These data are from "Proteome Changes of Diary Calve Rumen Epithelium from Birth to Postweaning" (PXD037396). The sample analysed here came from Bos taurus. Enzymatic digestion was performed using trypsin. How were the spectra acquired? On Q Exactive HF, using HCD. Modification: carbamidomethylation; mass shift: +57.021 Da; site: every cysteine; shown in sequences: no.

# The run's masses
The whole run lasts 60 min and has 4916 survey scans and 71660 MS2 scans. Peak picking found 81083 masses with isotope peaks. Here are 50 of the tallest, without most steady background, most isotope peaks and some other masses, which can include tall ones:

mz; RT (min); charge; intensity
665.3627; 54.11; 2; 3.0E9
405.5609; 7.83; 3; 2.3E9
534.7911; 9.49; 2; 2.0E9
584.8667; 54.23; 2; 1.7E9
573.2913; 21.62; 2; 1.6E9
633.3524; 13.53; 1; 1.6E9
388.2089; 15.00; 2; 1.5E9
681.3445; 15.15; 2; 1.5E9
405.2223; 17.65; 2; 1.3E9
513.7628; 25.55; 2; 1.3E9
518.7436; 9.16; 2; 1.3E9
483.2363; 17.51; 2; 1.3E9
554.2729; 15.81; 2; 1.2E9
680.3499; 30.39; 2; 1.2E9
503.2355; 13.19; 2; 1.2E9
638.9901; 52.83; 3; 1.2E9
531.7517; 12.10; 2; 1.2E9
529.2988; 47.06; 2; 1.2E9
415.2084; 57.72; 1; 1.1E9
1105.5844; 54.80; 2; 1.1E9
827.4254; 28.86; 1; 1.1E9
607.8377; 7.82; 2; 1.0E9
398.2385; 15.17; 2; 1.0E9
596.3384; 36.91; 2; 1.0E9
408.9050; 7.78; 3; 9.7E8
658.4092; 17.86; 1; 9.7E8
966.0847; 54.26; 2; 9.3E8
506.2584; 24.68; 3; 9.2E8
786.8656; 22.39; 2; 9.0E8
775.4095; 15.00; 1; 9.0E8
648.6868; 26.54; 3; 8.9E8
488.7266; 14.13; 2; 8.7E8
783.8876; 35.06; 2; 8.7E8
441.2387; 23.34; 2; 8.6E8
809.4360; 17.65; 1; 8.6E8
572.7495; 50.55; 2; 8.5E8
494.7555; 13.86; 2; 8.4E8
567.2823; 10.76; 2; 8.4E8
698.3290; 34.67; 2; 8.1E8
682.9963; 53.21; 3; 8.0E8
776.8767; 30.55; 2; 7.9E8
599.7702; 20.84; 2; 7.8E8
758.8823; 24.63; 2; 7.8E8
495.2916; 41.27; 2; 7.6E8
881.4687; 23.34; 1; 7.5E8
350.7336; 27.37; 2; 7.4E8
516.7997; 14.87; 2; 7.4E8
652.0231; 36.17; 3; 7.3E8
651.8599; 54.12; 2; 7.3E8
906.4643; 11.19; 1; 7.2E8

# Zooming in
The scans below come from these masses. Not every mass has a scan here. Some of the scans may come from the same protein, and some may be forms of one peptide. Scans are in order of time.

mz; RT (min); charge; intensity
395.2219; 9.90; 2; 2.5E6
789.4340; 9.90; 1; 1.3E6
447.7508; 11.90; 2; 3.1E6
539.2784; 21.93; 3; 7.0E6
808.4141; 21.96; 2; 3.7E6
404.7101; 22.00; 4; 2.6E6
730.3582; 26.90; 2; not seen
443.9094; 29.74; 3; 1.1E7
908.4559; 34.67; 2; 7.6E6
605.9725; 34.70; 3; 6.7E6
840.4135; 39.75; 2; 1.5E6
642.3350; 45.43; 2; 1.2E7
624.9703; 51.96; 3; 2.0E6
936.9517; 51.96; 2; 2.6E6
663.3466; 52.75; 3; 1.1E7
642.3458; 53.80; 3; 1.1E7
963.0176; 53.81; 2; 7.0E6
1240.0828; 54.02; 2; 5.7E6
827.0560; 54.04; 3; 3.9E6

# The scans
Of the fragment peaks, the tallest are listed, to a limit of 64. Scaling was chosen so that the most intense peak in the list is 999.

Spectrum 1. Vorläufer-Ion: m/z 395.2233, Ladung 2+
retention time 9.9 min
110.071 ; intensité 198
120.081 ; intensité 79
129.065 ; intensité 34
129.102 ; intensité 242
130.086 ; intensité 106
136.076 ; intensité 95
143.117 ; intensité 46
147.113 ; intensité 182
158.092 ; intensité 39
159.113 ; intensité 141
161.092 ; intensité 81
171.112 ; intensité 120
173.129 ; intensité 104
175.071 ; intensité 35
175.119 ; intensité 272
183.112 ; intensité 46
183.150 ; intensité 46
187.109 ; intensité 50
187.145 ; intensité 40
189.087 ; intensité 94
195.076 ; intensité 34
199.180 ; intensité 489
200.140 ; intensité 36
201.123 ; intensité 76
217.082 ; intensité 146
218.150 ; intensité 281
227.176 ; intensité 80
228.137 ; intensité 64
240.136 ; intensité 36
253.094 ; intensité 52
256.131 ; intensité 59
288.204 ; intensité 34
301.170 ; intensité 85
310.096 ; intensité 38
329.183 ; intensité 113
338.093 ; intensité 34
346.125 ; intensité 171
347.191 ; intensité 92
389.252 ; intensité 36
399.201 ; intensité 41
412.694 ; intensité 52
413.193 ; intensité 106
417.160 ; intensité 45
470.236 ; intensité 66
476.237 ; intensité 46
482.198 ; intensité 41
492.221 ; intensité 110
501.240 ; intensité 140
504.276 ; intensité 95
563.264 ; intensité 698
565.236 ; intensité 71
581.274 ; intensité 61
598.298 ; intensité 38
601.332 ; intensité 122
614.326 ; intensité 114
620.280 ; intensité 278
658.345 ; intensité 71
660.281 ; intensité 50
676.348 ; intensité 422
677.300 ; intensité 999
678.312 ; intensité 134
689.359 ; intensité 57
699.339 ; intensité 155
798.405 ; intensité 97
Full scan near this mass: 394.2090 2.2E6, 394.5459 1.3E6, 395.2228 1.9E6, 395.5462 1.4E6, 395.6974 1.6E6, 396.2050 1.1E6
Marked peaks:
* 147.113 = y1
* 218.150 = y2
* 347.191 = y3
* 476.237 = y4
* 563.264 = y5
* 676.348 = y6
* 227.176 = b2
* 129.102 = y1-H2O
* 130.086 = y1-NH3
* 200.140 = y2-H2O
* 201.123 = y2-NH3
* 329.183 = y3-H2O
* 658.345 = y6-H2O
* 199.180 = a2
* 346.125 = SEE internal
* 417.160 = SEEA internal
Peptide matches: {"ILSEEAK": 0.99}
From: Methylmalonyl-CoA epimerase, mitochondrial (MCEE, Q2KIZ3)

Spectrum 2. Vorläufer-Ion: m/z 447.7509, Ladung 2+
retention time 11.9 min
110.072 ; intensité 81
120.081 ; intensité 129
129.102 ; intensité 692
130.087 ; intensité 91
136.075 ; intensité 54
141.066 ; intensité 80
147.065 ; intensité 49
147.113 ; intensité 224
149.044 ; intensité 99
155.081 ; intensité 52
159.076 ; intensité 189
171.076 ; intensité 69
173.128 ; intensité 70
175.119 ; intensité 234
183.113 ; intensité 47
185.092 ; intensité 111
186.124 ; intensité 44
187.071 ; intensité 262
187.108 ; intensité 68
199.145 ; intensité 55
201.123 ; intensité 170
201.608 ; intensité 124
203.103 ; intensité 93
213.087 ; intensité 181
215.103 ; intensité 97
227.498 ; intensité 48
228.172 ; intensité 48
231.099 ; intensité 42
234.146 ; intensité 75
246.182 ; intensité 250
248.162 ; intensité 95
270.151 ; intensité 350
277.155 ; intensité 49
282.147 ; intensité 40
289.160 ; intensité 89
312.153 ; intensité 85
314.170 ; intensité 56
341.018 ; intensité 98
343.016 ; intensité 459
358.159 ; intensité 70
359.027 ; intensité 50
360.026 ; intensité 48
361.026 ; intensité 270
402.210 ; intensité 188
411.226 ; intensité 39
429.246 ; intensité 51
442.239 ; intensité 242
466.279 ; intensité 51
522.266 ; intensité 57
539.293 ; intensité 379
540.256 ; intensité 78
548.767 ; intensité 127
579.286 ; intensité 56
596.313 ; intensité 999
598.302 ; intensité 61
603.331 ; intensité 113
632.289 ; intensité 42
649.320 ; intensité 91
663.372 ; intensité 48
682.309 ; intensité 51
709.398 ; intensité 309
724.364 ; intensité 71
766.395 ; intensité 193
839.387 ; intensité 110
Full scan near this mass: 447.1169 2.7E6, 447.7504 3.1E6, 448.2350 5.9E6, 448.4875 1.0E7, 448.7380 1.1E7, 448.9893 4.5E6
Marked peaks:
* 147.113 = y1
* 246.182 = y2
* 603.331 = y5
* 766.395 = y6
* 649.320 = b5
* 129.102 = y1-H2O
* 130.087 = y1-NH3
* 228.172 = y2-H2O
* 632.289 = b5-NH3
* 136.075 = immonium Y
Peptide matches: {"KYLEDVK": 0.90}
From: Serpin B10 (SERPINB10, A5PJK0)

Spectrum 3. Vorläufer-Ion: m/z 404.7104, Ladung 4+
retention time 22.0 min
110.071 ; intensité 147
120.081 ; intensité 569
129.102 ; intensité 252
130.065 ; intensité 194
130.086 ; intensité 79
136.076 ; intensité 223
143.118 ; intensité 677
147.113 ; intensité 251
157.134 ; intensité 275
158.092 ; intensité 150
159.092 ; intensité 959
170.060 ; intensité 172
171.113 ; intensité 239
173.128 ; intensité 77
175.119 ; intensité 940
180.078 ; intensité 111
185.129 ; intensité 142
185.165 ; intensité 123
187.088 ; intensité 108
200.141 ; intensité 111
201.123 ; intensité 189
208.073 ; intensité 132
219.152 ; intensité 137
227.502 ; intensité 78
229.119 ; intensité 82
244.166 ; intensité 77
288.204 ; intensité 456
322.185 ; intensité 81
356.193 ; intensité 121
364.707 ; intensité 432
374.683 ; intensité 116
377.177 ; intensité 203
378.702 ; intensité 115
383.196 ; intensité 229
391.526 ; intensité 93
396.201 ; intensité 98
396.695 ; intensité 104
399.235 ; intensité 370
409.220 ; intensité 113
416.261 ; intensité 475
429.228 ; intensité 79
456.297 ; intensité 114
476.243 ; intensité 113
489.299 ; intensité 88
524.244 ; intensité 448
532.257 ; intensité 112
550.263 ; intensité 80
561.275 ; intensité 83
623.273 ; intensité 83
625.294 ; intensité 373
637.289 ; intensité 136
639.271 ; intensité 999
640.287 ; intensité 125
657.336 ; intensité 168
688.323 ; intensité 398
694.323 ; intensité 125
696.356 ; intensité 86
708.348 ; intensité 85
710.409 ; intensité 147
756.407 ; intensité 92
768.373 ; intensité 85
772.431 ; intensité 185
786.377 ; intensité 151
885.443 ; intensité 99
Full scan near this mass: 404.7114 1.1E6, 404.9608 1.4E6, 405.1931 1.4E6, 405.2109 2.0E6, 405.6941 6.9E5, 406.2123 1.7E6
Marked peaks:
* 175.119 = y1
* 288.204 = y2
* 416.261 = y3
* 657.336 = b5
* 756.407 = b6
* 378.702 = b6²⁺
* 885.443 = b7
* 158.092 = y1-NH3
* 399.235 = y3-NH3
* 159.092 = immonium W
Peptide matches: {"RKENEVEEWQLR": 0.99}
From: Ezrin (EZR, P31976)

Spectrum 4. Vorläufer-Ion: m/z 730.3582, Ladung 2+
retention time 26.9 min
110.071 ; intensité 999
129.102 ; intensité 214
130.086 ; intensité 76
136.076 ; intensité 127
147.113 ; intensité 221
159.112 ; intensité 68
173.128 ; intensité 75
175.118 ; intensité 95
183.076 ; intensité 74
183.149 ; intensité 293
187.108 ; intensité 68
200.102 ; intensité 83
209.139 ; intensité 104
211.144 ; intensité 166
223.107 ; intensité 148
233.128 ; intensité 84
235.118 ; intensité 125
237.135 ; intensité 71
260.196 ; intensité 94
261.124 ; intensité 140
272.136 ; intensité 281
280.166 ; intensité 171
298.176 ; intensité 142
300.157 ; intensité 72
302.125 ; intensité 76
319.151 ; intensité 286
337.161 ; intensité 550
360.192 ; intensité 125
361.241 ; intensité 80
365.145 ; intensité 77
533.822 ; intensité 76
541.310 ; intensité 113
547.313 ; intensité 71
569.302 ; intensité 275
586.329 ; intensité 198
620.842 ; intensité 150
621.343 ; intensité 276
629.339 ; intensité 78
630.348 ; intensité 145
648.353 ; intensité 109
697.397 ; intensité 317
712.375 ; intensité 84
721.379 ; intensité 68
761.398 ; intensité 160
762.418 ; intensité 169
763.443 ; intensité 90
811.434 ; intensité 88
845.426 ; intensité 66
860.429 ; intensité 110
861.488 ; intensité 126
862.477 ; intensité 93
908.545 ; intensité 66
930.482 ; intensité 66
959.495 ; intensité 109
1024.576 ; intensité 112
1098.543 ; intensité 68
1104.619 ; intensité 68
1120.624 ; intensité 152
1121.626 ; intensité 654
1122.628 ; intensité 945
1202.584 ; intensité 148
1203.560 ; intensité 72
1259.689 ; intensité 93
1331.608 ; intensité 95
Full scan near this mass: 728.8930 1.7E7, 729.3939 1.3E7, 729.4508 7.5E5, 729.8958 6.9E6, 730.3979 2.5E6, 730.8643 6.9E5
Marked peaks:
* 175.118 = y1
* 860.429 = y6
* 959.495 = y7
* 1202.584 = y9
* 1331.608 = y10
Peptide matches: {"KENEVEEWQLR": 0.90}
From: Ezrin (EZR, P31976)
Probable second peptide in the scan: AQHPYVLTADTLK [z=2] - y1 147.113, b2 200.102, y2 260.196, b3 337.161, y5 547.313, y6 648.353, y10 1120.624

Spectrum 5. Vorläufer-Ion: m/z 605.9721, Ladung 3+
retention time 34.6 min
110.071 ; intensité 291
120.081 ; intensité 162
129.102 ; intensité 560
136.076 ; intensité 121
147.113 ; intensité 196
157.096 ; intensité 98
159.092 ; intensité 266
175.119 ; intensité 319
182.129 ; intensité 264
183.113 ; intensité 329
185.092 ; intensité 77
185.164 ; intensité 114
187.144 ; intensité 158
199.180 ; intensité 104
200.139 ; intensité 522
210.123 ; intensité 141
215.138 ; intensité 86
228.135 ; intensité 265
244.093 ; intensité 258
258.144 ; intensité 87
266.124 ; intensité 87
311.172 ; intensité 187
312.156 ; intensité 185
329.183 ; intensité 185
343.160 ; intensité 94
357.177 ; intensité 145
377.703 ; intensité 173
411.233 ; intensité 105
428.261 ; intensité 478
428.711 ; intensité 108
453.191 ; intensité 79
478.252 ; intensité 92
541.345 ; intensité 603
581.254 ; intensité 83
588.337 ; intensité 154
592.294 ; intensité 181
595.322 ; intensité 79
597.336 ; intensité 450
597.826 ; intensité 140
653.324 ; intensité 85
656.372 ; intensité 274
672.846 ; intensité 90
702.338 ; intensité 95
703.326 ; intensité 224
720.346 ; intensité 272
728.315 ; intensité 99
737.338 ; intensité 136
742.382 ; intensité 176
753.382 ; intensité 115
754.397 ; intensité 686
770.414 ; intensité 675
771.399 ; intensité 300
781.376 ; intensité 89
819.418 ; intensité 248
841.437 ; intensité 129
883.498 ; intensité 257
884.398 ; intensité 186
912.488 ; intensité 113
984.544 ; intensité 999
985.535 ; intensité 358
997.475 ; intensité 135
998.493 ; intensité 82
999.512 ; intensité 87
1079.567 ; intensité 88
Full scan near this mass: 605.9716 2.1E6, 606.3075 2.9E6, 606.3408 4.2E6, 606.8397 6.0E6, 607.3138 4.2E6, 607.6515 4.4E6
Marked peaks:
* 147.113 = y1
* 478.252 = y4
* 592.294 = y5
* 720.346 = y6
* 819.418 = y7
* 1079.567 = y9
* 672.846 = y11²⁺
* 157.096 = b2
* 737.338 = b6
* 884.398 = b7
* 997.475 = b8
* 258.144 = y2-H2O
* 702.338 = y6-H2O
* 703.326 = y6-NH3
* 595.322 = y10-H2O²⁺
* 129.102 = a2
* 110.071 = immonium H
* 120.081 = immonium F
* 159.092 = immonium W
Peptide matches: {"GVWEHQFLVQNTTEK": 0.99}
From: Serpin B10 (SERPINB10, A5PJK0)
Probable second peptide in the scan: QVTINDLPVGR [z=2] - y1 175.119, b2 228.135, b3 329.183, y4 428.261, y5 541.345, y6 656.372, y7 770.414, y8 883.498, y9 984.544

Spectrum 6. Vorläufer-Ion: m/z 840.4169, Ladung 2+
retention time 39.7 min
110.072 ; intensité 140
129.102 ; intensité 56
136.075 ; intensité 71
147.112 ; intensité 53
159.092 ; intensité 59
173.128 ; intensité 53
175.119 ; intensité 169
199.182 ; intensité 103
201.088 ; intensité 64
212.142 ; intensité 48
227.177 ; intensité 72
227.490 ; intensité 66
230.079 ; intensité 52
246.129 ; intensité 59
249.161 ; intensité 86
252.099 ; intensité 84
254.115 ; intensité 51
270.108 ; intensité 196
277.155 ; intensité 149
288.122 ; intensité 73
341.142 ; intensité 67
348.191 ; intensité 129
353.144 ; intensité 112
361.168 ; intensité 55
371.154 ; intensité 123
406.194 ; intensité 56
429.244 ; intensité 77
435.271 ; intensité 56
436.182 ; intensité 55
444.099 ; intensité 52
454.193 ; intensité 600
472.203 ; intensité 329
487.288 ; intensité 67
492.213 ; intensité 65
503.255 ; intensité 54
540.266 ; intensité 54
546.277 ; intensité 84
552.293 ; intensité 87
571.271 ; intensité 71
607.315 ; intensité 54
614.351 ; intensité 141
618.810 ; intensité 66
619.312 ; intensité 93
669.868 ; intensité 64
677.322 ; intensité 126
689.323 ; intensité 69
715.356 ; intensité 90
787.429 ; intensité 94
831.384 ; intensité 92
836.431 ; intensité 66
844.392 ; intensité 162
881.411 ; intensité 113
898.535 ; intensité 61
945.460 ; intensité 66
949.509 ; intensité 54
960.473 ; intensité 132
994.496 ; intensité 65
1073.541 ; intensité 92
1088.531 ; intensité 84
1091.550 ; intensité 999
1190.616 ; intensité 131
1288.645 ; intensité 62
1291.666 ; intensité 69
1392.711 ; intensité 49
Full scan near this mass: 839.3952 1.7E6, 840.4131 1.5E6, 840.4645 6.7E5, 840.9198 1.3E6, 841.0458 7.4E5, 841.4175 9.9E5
Marked peaks:
* 147.112 = y1
* 540.266 = y4
* 677.322 = y5
* 881.411 = y7
* 994.496 = y8
* 1091.550 = y9
* 546.277 = y9²⁺
* 1190.616 = y10
* 1291.666 = y11
* 1392.711 = y12
* 201.088 = b2
* 129.102 = y1-H2O
* 1073.541 = y9-H2O
* 270.108 = b3-H2O
* 371.154 = b4-H2O
* 472.203 = b5-H2O
* 571.271 = b6-H2O
* 552.293 = PLGFH internal
* 715.356 = PLGFHY internal
* 110.072 = immonium H
* 136.075 = immonium Y
Peptide matches: {"[Acetyl]-ASSTTVPLGFHYETK": 0.99}
From: BCL2 like 13 (BCL2L13, A0AAA9SC71)

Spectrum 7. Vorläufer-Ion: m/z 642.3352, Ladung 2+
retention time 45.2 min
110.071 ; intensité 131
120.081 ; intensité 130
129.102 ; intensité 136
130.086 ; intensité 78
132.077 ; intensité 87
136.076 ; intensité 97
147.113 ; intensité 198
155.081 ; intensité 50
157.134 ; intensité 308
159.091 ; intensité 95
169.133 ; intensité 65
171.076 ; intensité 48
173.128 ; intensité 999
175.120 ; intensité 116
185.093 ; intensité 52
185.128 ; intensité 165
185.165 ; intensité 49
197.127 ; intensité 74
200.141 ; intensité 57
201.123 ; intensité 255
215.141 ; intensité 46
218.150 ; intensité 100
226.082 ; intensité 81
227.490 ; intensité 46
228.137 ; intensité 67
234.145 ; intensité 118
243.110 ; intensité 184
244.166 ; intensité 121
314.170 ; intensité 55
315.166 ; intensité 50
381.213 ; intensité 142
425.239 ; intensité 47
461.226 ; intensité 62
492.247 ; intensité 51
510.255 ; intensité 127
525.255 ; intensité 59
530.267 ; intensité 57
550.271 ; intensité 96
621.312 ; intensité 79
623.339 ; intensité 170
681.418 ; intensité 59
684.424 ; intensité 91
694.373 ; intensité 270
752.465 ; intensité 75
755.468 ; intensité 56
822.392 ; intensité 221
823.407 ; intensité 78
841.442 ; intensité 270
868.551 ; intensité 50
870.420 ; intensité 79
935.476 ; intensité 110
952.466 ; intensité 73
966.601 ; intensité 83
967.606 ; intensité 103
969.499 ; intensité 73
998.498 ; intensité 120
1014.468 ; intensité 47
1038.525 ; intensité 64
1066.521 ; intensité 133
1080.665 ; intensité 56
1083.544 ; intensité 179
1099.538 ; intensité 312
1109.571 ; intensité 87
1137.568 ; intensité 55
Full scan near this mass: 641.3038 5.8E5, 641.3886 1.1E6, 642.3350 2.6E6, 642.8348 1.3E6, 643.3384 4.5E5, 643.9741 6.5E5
Marked peaks:
* 147.113 = y1
* 234.145 = y2
* 381.213 = y3
* 510.255 = y4
* 623.339 = y5
* 694.373 = y6
* 841.442 = y7
* 969.499 = y8
* 1083.544 = y9
* 201.123 = b2
* 315.166 = b3
* 1137.568 = b10
* 129.102 = y1-H2O
* 130.086 = y1-NH3
* 492.247 = y4-H2O
* 952.466 = y8-NH3
* 1066.521 = y9-NH3
* 173.128 = a2
* 157.134 = AL-CO internal
* 185.128 = AL internal
* 243.110 = NQ internal
* 314.170 = ALE internal
* 120.081 = immonium F
Peptide matches: {"SINQFALEFSK": 0.99}
From: Serpin B10 (SERPINB10, A5PJK0)

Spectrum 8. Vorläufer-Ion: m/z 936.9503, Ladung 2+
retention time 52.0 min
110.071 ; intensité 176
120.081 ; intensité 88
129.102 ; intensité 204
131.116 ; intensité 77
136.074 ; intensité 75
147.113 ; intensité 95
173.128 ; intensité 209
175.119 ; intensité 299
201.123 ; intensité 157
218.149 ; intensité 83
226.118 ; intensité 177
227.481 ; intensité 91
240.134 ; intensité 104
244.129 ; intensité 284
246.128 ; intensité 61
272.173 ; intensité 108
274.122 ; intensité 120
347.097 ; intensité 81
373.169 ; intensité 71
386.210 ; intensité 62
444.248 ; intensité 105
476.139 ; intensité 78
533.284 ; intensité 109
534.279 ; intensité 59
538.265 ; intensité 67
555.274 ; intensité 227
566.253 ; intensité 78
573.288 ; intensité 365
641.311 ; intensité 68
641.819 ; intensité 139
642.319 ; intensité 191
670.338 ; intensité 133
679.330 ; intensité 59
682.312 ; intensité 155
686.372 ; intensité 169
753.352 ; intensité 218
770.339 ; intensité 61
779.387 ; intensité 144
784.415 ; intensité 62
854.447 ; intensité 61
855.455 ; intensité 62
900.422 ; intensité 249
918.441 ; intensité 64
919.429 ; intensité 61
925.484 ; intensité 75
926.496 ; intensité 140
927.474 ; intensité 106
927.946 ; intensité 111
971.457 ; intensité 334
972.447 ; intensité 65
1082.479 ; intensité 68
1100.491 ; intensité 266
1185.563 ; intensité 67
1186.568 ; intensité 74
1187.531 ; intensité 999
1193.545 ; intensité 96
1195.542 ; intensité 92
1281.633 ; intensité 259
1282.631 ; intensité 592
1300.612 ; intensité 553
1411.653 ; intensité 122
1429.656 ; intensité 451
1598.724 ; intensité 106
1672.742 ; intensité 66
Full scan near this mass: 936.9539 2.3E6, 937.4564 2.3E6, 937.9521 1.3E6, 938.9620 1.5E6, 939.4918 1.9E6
Marked peaks:
* 175.119 = y1
* 682.312 = y6
* 753.352 = y7
* 900.422 = y8
* 971.457 = y9
* 1100.491 = y10
* 1187.531 = y11
* 1300.612 = y12
* 1429.656 = y13
* 779.387 = y14²⁺
* 201.123 = b2
* 444.248 = b4
* 573.288 = b5
* 686.372 = b6
* 1082.479 = y10-H2O
* 1411.653 = y13-H2O
* 555.274 = b5-H2O
* 173.128 = a2
* 927.946 = p-H2O²⁺
* 244.129 = DK internal
* 373.169 = DKE internal
* 120.081 = immonium F
Peptide matches: {"SLDKEISEAFASTGFDR": 0.99}
From: BCL2 like 13 (BCL2L13, A0AAA9SC71)

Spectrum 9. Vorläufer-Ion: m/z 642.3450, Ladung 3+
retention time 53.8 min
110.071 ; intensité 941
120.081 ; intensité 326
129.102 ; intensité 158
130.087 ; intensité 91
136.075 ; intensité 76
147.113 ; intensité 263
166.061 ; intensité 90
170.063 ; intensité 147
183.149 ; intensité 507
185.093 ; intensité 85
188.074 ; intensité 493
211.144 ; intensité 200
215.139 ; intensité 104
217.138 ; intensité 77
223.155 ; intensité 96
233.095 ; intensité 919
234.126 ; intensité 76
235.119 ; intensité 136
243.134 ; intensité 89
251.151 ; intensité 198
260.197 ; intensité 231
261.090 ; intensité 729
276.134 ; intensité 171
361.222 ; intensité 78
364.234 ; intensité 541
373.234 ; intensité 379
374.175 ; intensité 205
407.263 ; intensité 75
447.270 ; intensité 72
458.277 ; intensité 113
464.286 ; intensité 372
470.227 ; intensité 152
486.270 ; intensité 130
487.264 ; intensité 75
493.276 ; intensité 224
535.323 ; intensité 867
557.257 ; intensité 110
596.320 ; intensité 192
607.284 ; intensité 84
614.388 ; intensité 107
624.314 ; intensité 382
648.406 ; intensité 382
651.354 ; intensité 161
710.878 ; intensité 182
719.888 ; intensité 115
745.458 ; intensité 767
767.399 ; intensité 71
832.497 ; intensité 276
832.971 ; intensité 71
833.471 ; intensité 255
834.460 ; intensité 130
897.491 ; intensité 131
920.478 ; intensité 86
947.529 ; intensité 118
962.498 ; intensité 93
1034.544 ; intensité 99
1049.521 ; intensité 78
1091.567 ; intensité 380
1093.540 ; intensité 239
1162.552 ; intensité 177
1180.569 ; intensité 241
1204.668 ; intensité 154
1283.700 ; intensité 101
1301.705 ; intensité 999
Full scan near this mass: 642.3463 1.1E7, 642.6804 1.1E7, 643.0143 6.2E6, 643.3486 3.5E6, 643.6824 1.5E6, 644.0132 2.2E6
Marked peaks:
* 147.113 = y1
* 260.197 = y2
* 407.263 = y3
* 464.286 = y4
* 535.323 = y5
* 648.406 = y6
* 745.458 = y7
* 373.234 = y7²⁺
* 832.497 = y8
* 947.529 = y9
* 1034.544 = y10
* 1091.567 = y11
* 1204.668 = y12
* 1301.705 = y13
* 651.354 = y13²⁺
* 719.888 = y14²⁺
* 832.971 = y16²⁺
* 897.491 = y17²⁺
* 261.090 = b2
* 374.175 = b3
* 487.264 = b4
* 624.314 = b5
* 834.460 = b7
* 1093.540 = b10
* 1180.569 = b11
* 129.102 = y1-H2O
* 130.087 = y1-NH3
* 1283.700 = y13-H2O
* 710.878 = y14-H2O²⁺
* 1162.552 = b11-H2O
* 233.095 = a2
* 596.320 = a5
* 183.149 = PL-CO internal
* 185.093 = SP internal
* 211.144 = PL internal
* 215.139 = EL-CO internal
* 223.155 = LH-CO internal
* 235.119 = HP internal
* 243.134 = EL internal
* 251.151 = LH internal
* 276.134 = AGF internal
* 364.234 = LLH internal
* 470.227 = PLGSD internal
* 486.270 = PIAGF internal
* 493.276 = ELLH internal
* 557.257 = PLGSDS internal
* 110.071 = immonium H
* 120.081 = immonium F
Peptide matches: {"MELLHPLGSDSPIAGFLK": 0.99}
From: Methylmalonyl-CoA epimerase, mitochondrial (MCEE, Q2KIZ3)

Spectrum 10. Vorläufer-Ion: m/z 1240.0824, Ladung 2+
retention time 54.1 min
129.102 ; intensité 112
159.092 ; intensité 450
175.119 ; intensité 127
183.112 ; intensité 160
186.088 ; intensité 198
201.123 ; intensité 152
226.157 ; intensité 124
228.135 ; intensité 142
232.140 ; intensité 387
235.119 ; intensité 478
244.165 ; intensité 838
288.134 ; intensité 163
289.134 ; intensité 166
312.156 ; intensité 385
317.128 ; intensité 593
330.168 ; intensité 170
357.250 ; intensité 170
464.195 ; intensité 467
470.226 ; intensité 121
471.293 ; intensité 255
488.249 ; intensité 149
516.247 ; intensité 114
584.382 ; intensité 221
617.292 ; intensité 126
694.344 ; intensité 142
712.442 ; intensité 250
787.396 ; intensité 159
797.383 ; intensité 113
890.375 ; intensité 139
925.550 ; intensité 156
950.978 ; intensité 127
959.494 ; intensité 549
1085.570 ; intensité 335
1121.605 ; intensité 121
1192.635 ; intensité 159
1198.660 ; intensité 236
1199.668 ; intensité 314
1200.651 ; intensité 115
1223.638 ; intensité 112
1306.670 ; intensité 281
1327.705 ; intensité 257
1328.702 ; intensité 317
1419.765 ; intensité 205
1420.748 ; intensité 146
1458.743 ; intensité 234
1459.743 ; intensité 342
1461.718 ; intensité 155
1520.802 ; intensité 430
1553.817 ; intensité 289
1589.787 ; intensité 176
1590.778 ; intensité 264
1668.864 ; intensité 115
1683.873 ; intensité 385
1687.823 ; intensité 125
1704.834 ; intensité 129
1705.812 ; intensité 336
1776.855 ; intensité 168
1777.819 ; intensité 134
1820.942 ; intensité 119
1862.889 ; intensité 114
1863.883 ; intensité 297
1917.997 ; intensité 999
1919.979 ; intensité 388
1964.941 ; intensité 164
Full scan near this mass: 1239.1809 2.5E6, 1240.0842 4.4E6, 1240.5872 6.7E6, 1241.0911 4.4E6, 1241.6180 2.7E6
Marked peaks:
* 244.165 = y2
* 357.250 = y3
* 471.293 = y4
* 584.382 = y5
* 712.442 = y6
* 925.550 = y8
* 1085.570 = y9
* 1198.660 = y10
* 1327.705 = y11
* 1458.743 = y12
* 1589.787 = y13
* 1704.834 = y14
* 1862.889 = y16
* 201.123 = b2
* 330.168 = b3
* 516.247 = b4
* 617.292 = b5
* 129.102 = y1-H2O
* 226.157 = y2-H2O
* 183.112 = b2-H2O
* 312.156 = b3-H2O
* 488.249 = a4
* 159.092 = immonium W
* 1199.668 = y10 M+1
* 1328.702 = y11 M+1
* 1459.743 = y12 M+1
* 1590.778 = y13 M+1
Peptide matches: {"LSEWTSADMMELCNVQLNLPK": 0.99}
From: Serpin B10 (SERPINB10, A5PJK0)

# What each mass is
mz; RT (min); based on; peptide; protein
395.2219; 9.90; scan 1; ILSEEAK; MCEE
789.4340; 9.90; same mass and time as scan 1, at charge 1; ILSEEAK; MCEE
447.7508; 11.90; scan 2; KYLEDVK; SERPINB10
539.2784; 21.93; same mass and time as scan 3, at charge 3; RKENEVEEWQLR; EZR
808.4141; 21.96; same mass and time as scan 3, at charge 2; RKENEVEEWQLR; EZR
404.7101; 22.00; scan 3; RKENEVEEWQLR; EZR
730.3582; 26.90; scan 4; KENEVEEWQLR; EZR
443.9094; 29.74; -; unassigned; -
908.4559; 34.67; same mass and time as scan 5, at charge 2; GVWEHQFLVQNTTEK; SERPINB10
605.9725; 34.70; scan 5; GVWEHQFLVQNTTEK; SERPINB10
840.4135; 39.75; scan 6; [Acetyl]-ASSTTVPLGFHYETK; BCL2L13
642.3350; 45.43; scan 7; SINQFALEFSK; SERPINB10
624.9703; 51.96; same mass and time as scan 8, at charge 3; SLDKEISEAFASTGFDR; BCL2L13
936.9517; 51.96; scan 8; SLDKEISEAFASTGFDR; BCL2L13
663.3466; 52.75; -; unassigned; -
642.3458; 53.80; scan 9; MELLHPLGSDSPIAGFLK; MCEE
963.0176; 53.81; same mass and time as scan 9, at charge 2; MELLHPLGSDSPIAGFLK; MCEE
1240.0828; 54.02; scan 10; LSEWTSADMMELCNVQLNLPK; SERPINB10
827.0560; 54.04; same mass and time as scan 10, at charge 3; LSEWTSADMMELCNVQLNLPK; SERPINB10

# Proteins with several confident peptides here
- Scans 1 and 9: 2 peptides of Methylmalonyl-CoA epimerase, mitochondrial (MCEE, Q2KIZ3). These scans cover residues 95-112 and 143-149 of its 175 residues.
- Scans 2, 5, 7 and 10: 4 peptides of Serpin B10 (SERPINB10, A5PJK0). These scans cover residues 7-17, 125-131, 191-205 and 273-293 of its 397 residues.
- Scans 3 and 4: 2 peptides of Ezrin (EZR, P31976). These scans cover residues 437-448 of its 581 residues.
- Scans 6 and 8: 2 peptides of BCL2 like 13 (BCL2L13, A0AAA9SC71). These scans cover residues 2-16 and 69-85 of its 279 residues.